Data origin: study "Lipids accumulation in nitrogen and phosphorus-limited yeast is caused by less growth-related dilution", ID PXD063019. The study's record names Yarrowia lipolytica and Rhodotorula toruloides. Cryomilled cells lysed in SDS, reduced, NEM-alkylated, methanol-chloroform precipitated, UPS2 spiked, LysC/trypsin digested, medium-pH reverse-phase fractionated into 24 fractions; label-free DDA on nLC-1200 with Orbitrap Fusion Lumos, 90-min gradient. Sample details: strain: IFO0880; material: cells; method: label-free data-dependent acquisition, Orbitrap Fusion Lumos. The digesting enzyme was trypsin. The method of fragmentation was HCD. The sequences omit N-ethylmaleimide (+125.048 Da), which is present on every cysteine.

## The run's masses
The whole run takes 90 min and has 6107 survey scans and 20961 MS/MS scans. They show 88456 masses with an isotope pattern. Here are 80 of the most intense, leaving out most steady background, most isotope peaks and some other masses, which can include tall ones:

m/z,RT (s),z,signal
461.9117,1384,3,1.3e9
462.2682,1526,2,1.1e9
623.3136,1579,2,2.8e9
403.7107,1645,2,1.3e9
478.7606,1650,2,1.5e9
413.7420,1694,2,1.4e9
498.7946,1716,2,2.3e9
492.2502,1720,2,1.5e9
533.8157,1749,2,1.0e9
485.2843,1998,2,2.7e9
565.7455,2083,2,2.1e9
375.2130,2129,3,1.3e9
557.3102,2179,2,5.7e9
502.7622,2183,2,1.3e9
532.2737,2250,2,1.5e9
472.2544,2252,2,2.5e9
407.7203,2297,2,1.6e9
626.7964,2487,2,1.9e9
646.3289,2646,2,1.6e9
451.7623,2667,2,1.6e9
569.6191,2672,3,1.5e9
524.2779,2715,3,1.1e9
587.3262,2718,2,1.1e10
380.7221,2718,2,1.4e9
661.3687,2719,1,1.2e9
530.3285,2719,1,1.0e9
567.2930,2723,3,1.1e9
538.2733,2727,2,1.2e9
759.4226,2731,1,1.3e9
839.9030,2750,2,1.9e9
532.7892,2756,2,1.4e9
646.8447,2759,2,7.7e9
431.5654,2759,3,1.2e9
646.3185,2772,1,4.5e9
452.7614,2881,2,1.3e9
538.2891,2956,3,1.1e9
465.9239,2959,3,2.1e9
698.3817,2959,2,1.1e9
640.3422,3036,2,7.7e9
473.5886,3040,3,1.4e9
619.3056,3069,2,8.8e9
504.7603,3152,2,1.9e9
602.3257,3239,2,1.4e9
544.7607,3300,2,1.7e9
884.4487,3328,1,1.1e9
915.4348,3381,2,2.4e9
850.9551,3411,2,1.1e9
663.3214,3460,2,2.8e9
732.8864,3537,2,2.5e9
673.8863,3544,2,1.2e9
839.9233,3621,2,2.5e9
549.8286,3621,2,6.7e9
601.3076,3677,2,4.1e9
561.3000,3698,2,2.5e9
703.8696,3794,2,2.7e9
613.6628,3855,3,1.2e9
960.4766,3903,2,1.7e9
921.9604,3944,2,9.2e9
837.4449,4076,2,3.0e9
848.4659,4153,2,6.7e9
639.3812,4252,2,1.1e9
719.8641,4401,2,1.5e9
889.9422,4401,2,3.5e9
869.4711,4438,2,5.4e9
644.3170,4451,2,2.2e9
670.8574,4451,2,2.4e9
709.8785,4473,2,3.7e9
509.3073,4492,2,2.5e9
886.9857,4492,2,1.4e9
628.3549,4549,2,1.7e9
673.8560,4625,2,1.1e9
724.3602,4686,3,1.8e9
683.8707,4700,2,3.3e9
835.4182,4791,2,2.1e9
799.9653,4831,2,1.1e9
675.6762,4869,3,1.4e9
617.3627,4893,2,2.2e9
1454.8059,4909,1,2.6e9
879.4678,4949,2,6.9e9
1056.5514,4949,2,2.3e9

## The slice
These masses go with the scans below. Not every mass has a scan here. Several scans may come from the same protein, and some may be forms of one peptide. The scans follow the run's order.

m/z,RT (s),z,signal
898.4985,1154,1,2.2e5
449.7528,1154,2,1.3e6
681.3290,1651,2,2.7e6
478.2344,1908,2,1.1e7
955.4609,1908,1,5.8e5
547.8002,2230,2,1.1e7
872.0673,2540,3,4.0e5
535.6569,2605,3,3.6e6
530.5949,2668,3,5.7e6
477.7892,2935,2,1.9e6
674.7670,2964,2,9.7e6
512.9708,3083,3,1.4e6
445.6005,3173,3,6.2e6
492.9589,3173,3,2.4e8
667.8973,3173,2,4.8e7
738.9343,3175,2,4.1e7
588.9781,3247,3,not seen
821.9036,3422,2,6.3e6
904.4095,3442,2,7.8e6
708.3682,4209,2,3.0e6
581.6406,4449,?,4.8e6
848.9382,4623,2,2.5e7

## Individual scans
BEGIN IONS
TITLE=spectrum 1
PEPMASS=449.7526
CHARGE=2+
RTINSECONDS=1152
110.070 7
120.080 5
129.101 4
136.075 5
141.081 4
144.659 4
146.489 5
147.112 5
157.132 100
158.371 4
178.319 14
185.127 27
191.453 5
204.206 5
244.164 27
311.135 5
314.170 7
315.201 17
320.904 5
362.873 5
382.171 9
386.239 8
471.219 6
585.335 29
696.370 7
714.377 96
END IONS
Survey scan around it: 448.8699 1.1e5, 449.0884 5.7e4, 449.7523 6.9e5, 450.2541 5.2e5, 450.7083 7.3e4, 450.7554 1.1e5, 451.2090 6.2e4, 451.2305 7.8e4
Sequences that fit:
1) AIEAQAAPK [99%]
Fragment annotation:
129.10: y1-H2O
147.11: y1
157.13: a2
185.13: b2
244.16: y2
314.17: b3
315.20: y3
386.24: y4
585.34: y6
696.37: y7-H2O
714.38: y7

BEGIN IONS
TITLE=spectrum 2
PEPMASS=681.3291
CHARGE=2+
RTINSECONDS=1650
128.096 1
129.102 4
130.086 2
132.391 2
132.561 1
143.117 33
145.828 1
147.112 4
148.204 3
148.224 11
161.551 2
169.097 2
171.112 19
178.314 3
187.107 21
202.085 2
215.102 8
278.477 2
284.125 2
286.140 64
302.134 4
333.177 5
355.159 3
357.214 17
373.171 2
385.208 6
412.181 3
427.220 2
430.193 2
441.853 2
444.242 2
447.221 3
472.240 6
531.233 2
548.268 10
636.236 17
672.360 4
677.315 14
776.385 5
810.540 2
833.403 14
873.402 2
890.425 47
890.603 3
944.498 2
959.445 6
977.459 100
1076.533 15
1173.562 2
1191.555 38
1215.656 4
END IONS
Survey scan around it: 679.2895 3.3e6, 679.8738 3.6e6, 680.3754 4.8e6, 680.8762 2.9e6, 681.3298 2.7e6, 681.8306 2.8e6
Sequences that fit:
1) AVDVSGGVETNGEK [99%]
Fragment annotation:
129.10: y1-H2O
130.09: y1-NH3
143.12: a2
147.11: y1
169.10: internal VS-H2O
171.11: b2
187.11: internal VS
202.09: internal SGG
215.10: internal VD
284.13: internal DVS-H2O
286.14: b3
302.13: internal DVS
333.18: y3
357.21: a4
385.21: b4
430.19: y4-NH3
447.22: y4
472.24: b5
531.23: y5-NH3
548.27: y5
677.32: y6
776.39: y7
833.40: y8
873.40: y9-NH3
890.43: y9
959.45: y10-H2O
977.46: y10
1076.53: y11
1191.56: y12

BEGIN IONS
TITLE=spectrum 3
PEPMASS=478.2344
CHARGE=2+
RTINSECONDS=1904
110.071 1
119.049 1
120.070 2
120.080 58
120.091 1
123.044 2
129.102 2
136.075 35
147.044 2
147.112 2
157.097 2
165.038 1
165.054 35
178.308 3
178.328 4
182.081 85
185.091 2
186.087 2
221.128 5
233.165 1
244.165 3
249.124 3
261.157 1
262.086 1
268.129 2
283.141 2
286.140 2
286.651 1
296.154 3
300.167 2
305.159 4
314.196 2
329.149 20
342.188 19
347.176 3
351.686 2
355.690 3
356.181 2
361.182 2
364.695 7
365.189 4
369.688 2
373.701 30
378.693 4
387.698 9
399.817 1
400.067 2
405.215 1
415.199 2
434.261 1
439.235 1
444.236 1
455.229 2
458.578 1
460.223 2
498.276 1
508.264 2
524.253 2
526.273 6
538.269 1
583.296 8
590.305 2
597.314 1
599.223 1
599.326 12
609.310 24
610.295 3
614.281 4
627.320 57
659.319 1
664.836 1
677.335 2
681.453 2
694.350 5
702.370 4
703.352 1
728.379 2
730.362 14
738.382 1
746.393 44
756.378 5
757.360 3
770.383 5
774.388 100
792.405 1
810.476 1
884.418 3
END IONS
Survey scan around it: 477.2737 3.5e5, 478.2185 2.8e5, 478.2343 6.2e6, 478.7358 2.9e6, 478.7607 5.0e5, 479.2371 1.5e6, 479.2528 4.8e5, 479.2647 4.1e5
Sequences that fit:
1) ANRPSTFY [99%]
Fragment annotation:
120.08: immonium F
136.08: immonium Y
157.10: internal PS-CO
182.08: y1
185.09: internal PS
186.09: b2
221.13: internal TF-CO
249.12: internal TF
268.13: internal PST-H2O
286.14: internal PST
305.16: b6-H2O^2
314.20: a3
329.15: y2
342.19: b3
378.69: b7-H2O^2
387.70: b7^2
498.28: a5
508.26: b5-H2O
526.27: b5
599.33: a6
609.31: b6-H2O
610.30: b6-NH3
614.28: y5
627.32: b6
746.39: a7
756.38: b7-H2O
757.36: b7-NH3
770.38: y6
774.39: b7
884.42: y7

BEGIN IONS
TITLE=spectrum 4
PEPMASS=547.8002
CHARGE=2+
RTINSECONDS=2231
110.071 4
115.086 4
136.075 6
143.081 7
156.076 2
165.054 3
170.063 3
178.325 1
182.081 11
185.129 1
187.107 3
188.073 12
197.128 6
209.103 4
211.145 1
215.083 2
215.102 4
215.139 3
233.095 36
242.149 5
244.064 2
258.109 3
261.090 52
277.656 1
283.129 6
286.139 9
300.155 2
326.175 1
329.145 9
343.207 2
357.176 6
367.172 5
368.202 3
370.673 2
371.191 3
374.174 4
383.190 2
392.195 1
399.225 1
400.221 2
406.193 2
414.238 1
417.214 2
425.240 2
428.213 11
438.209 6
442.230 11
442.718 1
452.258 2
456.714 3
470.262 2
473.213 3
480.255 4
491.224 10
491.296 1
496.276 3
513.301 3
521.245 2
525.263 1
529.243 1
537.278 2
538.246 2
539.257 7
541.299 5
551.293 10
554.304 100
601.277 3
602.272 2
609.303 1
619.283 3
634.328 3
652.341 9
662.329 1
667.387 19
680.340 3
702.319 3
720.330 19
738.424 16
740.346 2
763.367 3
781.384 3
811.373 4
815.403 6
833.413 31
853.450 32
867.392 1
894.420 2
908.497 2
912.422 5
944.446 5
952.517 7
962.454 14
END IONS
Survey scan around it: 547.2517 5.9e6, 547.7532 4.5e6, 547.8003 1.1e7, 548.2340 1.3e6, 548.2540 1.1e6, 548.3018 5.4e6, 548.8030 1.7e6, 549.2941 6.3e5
Sequences that fit:
1) AAVDALPNRPA [99%]
Fragment annotation:
115.09: a2
143.08: b2
187.11: y2
242.15: b3
277.66: y5^2
286.14: internal AVD
300.16: internal DAL
343.21: y3
357.18: b4
368.20: internal PNR
399.23: internal VDAL
400.22: a5
428.21: b5
513.30: a6
537.28: y5-NH3
541.30: b6
554.30: y5
667.39: y6
738.42: y7
853.45: y8
908.50: b9
952.52: y9

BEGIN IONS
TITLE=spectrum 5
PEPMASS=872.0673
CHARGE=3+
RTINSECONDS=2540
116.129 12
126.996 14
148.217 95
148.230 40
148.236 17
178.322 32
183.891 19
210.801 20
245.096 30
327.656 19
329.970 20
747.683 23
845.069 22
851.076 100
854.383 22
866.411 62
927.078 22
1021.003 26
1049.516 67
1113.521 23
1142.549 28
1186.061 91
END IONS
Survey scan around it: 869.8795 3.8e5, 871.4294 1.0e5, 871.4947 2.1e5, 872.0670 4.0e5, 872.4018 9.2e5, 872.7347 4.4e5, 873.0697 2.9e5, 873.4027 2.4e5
Sequences that fit: unknown

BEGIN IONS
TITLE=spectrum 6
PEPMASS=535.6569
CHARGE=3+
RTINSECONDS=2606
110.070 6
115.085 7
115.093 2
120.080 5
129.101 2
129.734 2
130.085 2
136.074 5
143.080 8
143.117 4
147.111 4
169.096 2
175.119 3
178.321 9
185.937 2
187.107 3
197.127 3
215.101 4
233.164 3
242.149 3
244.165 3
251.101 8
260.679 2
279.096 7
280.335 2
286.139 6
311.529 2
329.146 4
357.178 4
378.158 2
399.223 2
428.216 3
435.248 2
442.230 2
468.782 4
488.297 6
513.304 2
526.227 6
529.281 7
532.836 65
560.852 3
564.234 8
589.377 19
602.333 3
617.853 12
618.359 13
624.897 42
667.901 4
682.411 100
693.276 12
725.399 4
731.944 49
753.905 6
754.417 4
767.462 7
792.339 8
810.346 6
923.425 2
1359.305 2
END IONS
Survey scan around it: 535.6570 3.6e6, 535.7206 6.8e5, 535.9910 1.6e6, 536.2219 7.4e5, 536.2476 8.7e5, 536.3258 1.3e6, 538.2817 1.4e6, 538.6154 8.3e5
Relative to scan 4, this peptide measures about 510.36 Da heavier. The peaks in common include that scan's b2, b3, b4 and b5. Shifted by that mass, divided by the ion's charge: scan 4's y5^2 to 532.84 (y9^2 here).
Sequences that fit:
1) AAVDALPNRPAILRK [99%]
Fragment annotation:
115.09: a2
129.10: y1-H2O
130.09: y1-NH3
143.08: b2
147.11: y1
169.10: internal PA
187.11: internal VD-CO
215.10: internal VD
242.15: b3
286.14: internal AVD
357.18: b4
399.22: internal VDAL
428.22: b5
488.30: y13^3
532.84: y9^2
589.38: y10^2
624.90: y11^2
682.41: y12^2
731.94: y13^2
767.46: y14^2

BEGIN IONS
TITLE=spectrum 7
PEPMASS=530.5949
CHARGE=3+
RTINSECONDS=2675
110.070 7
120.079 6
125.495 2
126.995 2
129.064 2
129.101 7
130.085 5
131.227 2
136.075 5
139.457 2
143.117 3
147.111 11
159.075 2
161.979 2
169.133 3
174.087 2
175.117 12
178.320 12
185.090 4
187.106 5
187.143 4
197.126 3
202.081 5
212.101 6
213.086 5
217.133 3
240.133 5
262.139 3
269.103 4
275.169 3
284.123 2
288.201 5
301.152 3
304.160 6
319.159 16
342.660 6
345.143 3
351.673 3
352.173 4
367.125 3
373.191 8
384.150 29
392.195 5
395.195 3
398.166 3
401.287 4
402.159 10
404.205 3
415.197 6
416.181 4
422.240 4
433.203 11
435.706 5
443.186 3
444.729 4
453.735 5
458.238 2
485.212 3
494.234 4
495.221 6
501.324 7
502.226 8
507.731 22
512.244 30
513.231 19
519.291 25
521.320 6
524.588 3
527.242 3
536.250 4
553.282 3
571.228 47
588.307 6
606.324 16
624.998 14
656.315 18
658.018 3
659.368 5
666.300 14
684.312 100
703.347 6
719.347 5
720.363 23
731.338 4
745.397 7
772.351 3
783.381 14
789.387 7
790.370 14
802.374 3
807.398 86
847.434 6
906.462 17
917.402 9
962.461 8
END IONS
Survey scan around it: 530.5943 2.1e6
Sequences that fit:
1) HMSTGGLVSNSPFQK [99%]
Fragment annotation:
110.07: immonium H
120.08: immonium F
129.10: y1-H2O
130.09: y1-NH3
147.11: y1
159.08: internal TG
174.09: internal SN-CO
185.09: internal SP
187.11: internal VS
202.08: internal SN
269.10: b2
275.17: y2
301.15: internal VSN
342.66: b7^2
352.17: y6-NH3^2
392.20: b8^2
395.20: y7-H2O^2
404.21: y7^2
422.24: y3
435.71: b9^2
444.73: y8-H2O^2
453.74: y8^2
519.29: y4
524.59: prec-H2O^3
527.24: b11-H2O^2
536.25: b11^2
571.23: b6
588.31: y5-H2O
606.32: y5
656.32: a7
666.30: b7-H2O
684.31: b7
703.35: y6-NH3
720.36: y6
783.38: b8
789.39: y7-H2O
790.37: y7-NH3
807.40: y7
906.46: y8

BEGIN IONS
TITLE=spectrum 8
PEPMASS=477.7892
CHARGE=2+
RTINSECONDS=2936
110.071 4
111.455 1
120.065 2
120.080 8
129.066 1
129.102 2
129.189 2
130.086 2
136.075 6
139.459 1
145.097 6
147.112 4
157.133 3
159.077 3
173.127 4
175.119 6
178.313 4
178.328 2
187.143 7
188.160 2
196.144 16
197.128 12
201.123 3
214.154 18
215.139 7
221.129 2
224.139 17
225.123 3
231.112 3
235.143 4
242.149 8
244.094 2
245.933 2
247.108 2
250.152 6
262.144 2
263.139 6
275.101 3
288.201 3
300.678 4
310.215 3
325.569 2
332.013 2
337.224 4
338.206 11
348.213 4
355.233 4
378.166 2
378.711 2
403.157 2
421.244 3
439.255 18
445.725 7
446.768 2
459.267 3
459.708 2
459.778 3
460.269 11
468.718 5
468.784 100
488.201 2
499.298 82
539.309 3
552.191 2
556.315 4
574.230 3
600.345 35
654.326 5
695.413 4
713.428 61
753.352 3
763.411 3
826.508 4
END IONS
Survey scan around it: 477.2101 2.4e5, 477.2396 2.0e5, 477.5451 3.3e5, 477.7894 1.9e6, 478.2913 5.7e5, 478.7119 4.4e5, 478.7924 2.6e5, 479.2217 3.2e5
Sequences that fit:
1) QLLTPNLR [99%]
Fragment annotation:
175.12: y1
187.14: internal LT-CO
197.13: internal LT-H2O
214.15: a2
215.14: internal LT
224.14: b2-H2O
225.12: b2-NH3
242.15: b2
250.15: y4^2
288.20: y2
300.68: y5^2
337.22: b3-H2O
338.21: b3-NH3
348.21: y6-H2O^2
355.23: b3
439.26: b4-NH3
468.78: prec-H2O^2
499.30: y4
600.35: y5
695.41: y6-H2O
713.43: y6
826.51: y7

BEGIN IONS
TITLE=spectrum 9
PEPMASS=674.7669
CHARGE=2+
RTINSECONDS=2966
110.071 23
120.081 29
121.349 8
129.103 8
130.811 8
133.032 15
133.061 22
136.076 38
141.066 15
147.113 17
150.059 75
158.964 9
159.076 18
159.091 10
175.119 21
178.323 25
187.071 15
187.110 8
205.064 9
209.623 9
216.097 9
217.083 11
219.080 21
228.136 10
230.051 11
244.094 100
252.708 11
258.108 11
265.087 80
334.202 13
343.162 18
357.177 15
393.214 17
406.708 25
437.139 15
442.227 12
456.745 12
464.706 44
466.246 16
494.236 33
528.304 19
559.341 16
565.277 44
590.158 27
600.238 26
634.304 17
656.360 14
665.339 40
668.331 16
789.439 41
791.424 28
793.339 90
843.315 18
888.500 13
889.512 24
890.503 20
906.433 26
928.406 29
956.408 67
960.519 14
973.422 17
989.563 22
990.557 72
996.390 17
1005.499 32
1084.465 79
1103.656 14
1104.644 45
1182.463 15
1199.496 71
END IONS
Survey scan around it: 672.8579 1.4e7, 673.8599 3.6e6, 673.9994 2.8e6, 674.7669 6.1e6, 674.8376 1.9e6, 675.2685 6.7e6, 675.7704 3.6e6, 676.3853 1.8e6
Sequences that fit:
1) ADAVHACYQDM [99%]
Fragment annotation:
110.07: immonium H
136.08: immonium Y
150.06: y1
159.08: a2
187.07: b2
258.11: b3
265.09: y2
357.18: b4
466.25: a5
494.24: b5
565.28: b6
600.24: b10^2
793.34: b7
928.41: a8
956.41: b8
1084.47: b9
1182.46: b10-NH3
1199.50: b10

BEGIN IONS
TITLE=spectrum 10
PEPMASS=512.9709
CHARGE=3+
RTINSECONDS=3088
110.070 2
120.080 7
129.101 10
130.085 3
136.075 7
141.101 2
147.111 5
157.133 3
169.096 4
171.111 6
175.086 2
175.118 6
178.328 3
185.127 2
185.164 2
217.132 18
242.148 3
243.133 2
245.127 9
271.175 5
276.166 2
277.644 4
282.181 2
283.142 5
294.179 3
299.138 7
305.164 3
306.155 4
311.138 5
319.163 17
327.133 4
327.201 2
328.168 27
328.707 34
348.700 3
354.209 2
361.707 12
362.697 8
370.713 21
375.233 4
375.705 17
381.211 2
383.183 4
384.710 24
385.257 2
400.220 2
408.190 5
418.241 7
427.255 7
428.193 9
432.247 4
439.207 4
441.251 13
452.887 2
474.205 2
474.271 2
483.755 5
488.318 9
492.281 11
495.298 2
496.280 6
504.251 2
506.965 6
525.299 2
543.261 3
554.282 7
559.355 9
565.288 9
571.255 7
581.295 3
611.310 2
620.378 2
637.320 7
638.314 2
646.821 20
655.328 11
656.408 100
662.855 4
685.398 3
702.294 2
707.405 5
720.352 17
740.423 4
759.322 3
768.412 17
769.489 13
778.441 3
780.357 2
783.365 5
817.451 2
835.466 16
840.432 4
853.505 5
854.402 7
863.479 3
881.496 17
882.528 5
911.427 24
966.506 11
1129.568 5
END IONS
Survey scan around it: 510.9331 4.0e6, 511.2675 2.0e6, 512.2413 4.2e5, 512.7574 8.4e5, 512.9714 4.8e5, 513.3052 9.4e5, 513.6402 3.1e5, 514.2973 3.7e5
Sequences that fit:
1) RPYHTIIPALVTR [99%]
Fragment annotation:
110.07: immonium H
136.08: immonium Y
141.10: internal PA-CO
157.13: internal AL-CO
169.10: internal PA
175.12: y1
185.13: internal AL
271.18: y5-H2O^2
276.17: y2
277.64: b4^2
282.18: internal IPA
319.16: b5-H2O^2
328.17: b5^2
328.71: y6^2
375.23: y3
375.71: b6-H2O^2
384.71: b6^2
432.25: b7-H2O^2
441.25: b7^2
488.32: y4
506.97: prec-H2O^3
525.30: b9^2
554.28: b4
559.36: y5
637.32: b5-H2O
655.33: b5
656.41: y6
740.42: a6
768.41: b6
769.49: y7
853.51: a7
863.48: b7-H2O
881.50: b7

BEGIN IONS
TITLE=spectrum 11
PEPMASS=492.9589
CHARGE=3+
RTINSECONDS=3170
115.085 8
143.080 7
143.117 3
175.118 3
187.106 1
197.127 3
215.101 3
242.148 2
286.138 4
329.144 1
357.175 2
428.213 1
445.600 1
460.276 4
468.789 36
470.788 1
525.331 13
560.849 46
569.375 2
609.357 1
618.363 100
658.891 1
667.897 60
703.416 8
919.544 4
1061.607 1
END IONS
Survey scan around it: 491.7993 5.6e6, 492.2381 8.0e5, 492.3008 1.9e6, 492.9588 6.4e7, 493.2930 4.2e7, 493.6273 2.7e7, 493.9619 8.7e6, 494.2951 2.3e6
Relative to scan 6, the neutral mass is about 128.09 Da lighter. Shared peaks include scan 6's b2, b3, b4 and b5. Moved by the same mass, divided by the ion's charge: scan 6's y9^2 to 468.79 (y8^2 here), y10^2 to 525.33 (y9^2 here), y11^2 to 560.85 (y10^2 here), y12^2 to 618.36 (y11^2 here), y13^2 to 667.90 (y12^2 here).
Sequences that fit:
1) AAVDALPNRPAILR [99%]
Fragment annotation:
115.09: a2
143.08: b2
175.12: y1
187.11: internal VD-CO
215.10: internal VD
242.15: b3
286.14: internal AVD
357.18: b4
428.21: b5
445.60: y12^3
460.28: y8-NH3^2
468.79: y8^2
525.33: y9^2
560.85: y10^2
569.38: y5
609.36: y11-H2O^2
618.36: y11^2
658.89: y12-H2O^2
667.90: y12^2
703.42: y13^2
919.54: y8-NH3

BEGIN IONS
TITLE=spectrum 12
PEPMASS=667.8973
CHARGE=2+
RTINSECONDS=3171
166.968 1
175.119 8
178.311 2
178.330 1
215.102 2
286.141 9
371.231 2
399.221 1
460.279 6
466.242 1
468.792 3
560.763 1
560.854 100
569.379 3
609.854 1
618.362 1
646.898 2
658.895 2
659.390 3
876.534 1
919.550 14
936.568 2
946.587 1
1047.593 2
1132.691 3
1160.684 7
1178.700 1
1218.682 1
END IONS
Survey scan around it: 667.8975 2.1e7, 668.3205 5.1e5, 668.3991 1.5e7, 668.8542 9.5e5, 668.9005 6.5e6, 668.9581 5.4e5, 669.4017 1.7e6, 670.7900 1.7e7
Relative to scan 11, this peptide measures about 142.07 Da lighter. The two peak together, so the shorter may have broken off the longer in the ion source. Recurring here: that scan's y1, y5, y8^2, y10^2 and y11^2. Shifted by that mass: scan 11's b4 to 215.10 (b2 here), b5 to 286.14 (b3 here).
Sequences that fit:
1) VDALPNRPAILR [99%]
Fragment annotation:
175.12: y1
215.10: b2
286.14: b3
371.23: a4
399.22: b4
460.28: y8-NH3^2
468.79: y8^2
560.85: y10^2
569.38: y5
609.85: y11-NH3^2
618.36: y11^2
658.90: prec-H2O^2
659.39: prec-NH3^2
919.55: y8-NH3
936.57: y8
1047.59: b10
1132.69: a11
1160.68: b11
1218.68: y11-NH3

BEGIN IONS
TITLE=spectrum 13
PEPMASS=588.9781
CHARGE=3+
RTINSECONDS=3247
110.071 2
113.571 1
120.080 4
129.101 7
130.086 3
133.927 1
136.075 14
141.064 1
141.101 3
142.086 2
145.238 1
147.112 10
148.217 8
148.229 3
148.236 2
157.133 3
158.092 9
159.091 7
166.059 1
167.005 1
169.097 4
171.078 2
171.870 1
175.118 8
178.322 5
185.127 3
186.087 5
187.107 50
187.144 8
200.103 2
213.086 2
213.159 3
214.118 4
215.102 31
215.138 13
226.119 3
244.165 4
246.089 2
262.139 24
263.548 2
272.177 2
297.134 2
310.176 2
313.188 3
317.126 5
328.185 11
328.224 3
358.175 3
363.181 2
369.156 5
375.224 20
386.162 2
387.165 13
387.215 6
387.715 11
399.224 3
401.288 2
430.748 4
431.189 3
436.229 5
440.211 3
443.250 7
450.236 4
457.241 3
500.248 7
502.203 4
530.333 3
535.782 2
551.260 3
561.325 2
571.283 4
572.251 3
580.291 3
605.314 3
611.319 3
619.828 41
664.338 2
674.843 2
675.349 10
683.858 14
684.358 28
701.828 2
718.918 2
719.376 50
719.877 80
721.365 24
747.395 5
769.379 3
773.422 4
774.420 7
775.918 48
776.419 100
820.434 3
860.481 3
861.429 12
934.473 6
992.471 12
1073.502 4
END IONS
Sequences that fit:
1) DVLAQPAGPRDDELLR [98%]
Fragment annotation:
158.09: y1-NH3
175.12: y1
187.11: a2
215.10: b2
226.12: internal PAG
310.18: b3-H2O
313.19: internal LAQ
328.19: b3
387.17: internal RDD
399.22: b4
401.29: y3
450.24: y7-NH3^2
530.33: y4
535.78: y9^2
611.32: y11-NH3^2
619.83: y11^2
675.35: y12-NH3^2
683.86: y12^2
719.38: y13^2
719.88: y13^2+i
775.92: y14^2

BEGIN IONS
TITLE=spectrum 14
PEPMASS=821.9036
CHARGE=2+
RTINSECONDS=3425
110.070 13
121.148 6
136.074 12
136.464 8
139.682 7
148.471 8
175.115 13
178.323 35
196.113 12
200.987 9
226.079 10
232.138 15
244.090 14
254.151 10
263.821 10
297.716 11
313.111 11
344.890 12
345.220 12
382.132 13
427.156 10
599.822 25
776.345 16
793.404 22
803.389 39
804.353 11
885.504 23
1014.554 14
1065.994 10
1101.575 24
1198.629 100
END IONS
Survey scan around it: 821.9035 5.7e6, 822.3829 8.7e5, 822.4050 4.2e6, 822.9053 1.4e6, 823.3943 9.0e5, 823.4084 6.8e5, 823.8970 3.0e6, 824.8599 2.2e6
Sequences that fit:
1) ENSNPSELNELALGR [99%]
Fragment annotation:
175.12: y1
226.08: b2-H2O
232.14: y2
244.09: b2
313.11: b3-H2O
345.22: y3
427.16: b4-H2O
599.82: y11^2
885.50: y8
1014.55: y9
1101.58: y10
1198.63: y11

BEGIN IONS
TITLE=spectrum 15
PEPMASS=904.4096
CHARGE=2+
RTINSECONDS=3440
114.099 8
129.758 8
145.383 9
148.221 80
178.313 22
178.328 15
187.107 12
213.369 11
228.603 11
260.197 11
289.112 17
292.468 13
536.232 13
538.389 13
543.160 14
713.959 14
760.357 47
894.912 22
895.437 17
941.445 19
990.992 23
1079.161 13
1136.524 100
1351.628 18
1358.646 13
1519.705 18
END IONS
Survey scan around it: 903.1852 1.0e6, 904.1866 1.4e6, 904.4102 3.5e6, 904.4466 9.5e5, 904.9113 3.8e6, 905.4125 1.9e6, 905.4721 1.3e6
Sequences that fit:
1) GSGSPASQPEQFDEMLK [90%]
Fragment annotation:
260.20: y2
289.11: b4
760.36: y13^2
1136.52: y9
1351.63: y11
1519.71: y13

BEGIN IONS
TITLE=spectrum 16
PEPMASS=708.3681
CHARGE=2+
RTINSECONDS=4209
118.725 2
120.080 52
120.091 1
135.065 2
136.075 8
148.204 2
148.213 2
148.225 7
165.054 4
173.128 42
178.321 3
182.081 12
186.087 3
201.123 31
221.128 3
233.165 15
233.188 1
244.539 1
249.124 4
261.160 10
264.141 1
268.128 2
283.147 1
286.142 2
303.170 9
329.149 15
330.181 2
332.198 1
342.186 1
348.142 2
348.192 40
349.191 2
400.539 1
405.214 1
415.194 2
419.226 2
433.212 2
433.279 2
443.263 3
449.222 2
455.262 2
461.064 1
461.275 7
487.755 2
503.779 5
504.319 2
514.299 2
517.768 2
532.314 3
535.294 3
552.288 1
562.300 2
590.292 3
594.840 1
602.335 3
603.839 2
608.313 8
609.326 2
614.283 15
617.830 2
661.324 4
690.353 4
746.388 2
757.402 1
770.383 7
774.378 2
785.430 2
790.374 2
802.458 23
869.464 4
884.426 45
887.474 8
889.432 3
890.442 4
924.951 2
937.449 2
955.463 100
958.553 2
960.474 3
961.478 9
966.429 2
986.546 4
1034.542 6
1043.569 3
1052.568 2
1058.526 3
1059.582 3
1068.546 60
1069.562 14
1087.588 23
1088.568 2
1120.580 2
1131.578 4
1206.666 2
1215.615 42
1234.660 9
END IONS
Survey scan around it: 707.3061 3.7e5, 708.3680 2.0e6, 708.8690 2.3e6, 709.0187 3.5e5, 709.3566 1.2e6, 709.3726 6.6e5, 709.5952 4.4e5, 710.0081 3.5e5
Against scan 3, the neutral mass is about 460.27 Da heavier. Shared peaks include that scan's y1, y2, y5, y6 and y7. Moved by the same mass, divided by the ion's charge: scan 3's b3 to 802.46 (b7 here), b5 to 986.55 (b9 here), b6 to 1087.59 (b10 here), b7 to 1234.66 (b11 here), b7^2 to 617.83 (b11^2 here).
Sequences that fit:
1) SLFLANRPSTFY [99%]
Fragment annotation:
120.08: immonium F
136.08: immonium Y
173.13: a2
182.08: y1
186.09: internal AN
201.12: b2
221.13: internal TF-CO
233.17: internal LF-CO
249.12: internal TF
261.16: internal LF
329.15: y2
330.18: b3-H2O
332.20: internal FLA
342.19: internal ANR
348.19: b3
433.28: a4
443.26: b4-H2O
461.28: b4
504.32: a5
514.30: b5-H2O
532.31: b5
535.29: b10-H2O^2
608.31: y10^2
614.28: y5
617.83: b11^2
770.38: y6
785.43: b7-NH3
802.46: b7
884.43: y7
937.45: y8-H2O
955.46: y8
958.55: a9
986.55: b9
1068.55: y9
1087.59: b10
1206.67: a11
1215.62: y10
1234.66: b11

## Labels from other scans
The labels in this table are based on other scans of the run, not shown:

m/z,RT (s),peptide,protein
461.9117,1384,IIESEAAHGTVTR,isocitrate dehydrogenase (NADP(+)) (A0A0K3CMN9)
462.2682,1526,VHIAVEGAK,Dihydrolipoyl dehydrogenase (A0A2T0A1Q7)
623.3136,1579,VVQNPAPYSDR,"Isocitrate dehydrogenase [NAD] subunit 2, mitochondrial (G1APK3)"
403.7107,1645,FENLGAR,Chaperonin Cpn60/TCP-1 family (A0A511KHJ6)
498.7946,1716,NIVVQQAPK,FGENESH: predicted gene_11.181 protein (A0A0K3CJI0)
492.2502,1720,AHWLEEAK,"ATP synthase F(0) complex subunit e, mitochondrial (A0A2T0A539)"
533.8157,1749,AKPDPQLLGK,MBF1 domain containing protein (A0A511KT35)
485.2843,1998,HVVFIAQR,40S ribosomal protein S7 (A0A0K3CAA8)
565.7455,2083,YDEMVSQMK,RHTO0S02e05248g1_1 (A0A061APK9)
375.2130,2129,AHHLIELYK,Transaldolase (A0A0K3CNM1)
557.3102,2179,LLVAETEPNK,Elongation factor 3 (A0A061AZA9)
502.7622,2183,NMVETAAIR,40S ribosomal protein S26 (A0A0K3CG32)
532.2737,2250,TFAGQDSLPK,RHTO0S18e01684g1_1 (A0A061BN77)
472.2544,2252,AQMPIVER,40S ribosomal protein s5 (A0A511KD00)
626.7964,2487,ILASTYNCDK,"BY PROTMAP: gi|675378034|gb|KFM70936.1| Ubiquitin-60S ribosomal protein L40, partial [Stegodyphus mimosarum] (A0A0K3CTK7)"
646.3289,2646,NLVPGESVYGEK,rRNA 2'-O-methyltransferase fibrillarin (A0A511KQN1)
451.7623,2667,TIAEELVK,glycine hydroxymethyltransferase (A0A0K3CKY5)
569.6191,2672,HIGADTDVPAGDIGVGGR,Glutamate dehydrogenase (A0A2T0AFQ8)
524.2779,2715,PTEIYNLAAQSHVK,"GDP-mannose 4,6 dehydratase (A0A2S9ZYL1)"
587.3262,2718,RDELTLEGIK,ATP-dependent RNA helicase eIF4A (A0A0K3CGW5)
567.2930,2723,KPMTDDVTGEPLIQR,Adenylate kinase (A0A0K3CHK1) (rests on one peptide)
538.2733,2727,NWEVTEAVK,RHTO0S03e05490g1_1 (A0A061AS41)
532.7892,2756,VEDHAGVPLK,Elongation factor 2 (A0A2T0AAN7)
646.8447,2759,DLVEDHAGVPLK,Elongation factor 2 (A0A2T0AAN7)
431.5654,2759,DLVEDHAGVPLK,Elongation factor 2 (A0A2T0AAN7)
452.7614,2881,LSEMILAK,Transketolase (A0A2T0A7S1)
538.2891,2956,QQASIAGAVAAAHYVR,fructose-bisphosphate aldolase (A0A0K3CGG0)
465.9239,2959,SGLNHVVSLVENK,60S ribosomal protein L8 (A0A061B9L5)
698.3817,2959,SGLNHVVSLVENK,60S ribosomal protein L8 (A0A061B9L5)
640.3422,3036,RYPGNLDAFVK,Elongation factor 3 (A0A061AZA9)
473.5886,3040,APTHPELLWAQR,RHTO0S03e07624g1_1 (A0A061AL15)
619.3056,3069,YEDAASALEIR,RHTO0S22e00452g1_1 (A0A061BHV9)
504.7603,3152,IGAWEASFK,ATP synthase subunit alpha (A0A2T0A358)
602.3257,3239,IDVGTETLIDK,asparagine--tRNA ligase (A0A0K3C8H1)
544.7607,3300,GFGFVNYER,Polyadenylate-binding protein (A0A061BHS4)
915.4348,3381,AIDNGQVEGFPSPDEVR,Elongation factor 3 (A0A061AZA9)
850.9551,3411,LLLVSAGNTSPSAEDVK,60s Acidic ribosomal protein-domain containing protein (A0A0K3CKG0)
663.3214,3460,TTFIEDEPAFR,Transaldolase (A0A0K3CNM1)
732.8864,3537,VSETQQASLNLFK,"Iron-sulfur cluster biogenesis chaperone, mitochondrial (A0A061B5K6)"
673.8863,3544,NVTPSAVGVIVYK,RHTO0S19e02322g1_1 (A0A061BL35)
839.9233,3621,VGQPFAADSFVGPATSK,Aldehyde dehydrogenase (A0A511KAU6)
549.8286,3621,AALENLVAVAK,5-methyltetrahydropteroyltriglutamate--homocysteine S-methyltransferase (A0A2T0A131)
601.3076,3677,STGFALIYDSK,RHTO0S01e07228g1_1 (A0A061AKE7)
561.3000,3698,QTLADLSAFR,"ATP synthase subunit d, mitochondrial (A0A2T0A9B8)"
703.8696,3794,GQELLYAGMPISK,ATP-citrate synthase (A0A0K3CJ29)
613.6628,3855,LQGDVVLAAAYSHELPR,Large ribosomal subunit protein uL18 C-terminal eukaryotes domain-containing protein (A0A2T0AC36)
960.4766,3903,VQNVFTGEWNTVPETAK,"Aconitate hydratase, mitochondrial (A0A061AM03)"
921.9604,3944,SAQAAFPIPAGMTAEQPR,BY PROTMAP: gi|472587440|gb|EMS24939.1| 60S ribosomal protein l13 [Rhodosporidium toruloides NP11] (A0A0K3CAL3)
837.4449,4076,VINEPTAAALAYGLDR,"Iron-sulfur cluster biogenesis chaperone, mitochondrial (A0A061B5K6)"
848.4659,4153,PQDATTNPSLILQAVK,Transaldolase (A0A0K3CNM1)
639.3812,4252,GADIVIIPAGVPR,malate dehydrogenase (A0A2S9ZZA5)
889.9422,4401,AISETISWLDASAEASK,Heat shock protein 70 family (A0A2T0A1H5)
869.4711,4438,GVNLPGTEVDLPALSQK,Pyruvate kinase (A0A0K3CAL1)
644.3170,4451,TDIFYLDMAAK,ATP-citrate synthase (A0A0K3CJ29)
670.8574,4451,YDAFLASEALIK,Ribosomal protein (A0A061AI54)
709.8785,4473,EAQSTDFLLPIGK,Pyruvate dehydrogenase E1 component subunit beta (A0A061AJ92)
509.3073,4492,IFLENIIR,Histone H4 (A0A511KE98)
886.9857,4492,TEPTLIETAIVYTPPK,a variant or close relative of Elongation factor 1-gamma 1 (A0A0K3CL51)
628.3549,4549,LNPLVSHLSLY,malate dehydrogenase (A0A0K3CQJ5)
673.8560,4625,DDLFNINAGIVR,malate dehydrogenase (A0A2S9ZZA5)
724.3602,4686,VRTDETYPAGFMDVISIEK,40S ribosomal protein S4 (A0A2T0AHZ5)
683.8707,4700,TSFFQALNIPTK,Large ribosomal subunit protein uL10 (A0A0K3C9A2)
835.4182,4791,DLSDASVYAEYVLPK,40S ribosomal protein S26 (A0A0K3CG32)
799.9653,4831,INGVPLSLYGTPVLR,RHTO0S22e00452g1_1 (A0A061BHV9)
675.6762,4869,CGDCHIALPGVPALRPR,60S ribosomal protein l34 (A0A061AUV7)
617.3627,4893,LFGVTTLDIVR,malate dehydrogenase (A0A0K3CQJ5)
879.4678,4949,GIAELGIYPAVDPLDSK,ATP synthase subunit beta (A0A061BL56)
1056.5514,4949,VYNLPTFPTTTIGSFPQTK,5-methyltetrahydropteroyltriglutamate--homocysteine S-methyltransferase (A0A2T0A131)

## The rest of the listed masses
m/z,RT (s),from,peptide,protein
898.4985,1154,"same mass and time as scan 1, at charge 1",AIEAQAAPK,5'-deoxynucleotidase (A0A0K3CJM1)
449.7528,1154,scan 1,AIEAQAAPK,5'-deoxynucleotidase (A0A0K3CJM1)
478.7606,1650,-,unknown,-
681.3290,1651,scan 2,AVDVSGGVETNGEK,Anthranilate synthase component 2 (A0A0K3CH60)
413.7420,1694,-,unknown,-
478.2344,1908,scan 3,ANRPSTFY,60S ribosomal protein L20 (A0A061BNJ5)
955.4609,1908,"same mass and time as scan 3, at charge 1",ANRPSTFY,60S ribosomal protein L20 (A0A061BNJ5)
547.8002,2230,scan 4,AAVDALPNRPA,Anthranilate synthase component 2 (A0A0K3CH60)
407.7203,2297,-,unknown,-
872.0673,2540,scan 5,unknown,-
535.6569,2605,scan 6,AAVDALPNRPAILRK,Anthranilate synthase component 2 (A0A0K3CH60)
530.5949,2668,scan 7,HMSTGGLVSNSPFQK,5'-deoxynucleotidase (A0A0K3CJM1)
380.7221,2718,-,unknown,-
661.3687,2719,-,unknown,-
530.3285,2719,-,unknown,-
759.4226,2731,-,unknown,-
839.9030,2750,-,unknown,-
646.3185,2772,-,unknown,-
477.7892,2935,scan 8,QLLTPNLR,60S ribosomal protein L20 (A0A061BNJ5)
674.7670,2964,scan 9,ADAVHACYQDM,60S ribosomal protein L20 (A0A061BNJ5)
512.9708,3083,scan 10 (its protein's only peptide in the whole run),RPYHTIIPALVTR,Lincomycin-condensing protein lmbA (A0A0K3CMQ4) (rests on one peptide)
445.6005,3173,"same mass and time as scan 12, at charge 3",VDALPNRPAILR,Anthranilate synthase component 2 (A0A0K3CH60)
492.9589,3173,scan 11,AAVDALPNRPAILR,Anthranilate synthase component 2 (A0A0K3CH60)
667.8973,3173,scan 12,VDALPNRPAILR,Anthranilate synthase component 2 (A0A0K3CH60)
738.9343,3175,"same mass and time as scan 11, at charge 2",AAVDALPNRPAILR,Anthranilate synthase component 2 (A0A0K3CH60)
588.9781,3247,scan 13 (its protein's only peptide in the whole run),DVLAQPAGPRDDELLR,BY PROTMAP: gi|647401714|emb|CDR48069.1| RHTO0S16e00606g1_1 [Rhodosporidium toruloides] (A0A0K3CGU6) (rests on one peptide)
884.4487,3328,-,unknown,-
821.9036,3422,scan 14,ENSNPSELNELALGR,5'-deoxynucleotidase (A0A0K3CJM1)
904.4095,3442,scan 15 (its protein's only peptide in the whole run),GSGSPASQPEQFDEMLK,Uncharacterized protein (A0A2S9ZXF5) (rests on one peptide)
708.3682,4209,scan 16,SLFLANRPSTFY,60S ribosomal protein L20 (A0A061BNJ5)
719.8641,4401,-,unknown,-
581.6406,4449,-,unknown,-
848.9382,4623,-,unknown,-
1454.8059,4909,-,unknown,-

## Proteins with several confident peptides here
- Scans 1, 7 and 14: 3 peptides of 5'-deoxynucleotidase (FGENESH: predicted gene_9.340, A0A0K3CJM1). These scans cover residues 399-413, 464-478 and 1119-1127 of its 1681 residues.
- Scans 2, 4, 6, 11 and 12: 5 peptides of Anthranilate synthase component 2 (FGENESH: predicted gene_9.261, A0A0K3CH60). These scans cover residues 384-398 and 813-826 of its 841 residues.
- Scans 3, 8, 9 and 16: 4 peptides of 60S ribosomal protein L20 (FGENESH: predicted gene_13.173, A0A061BNJ5). These scans cover residues 100-110, 142-149 and 161-172 of its 172 residues.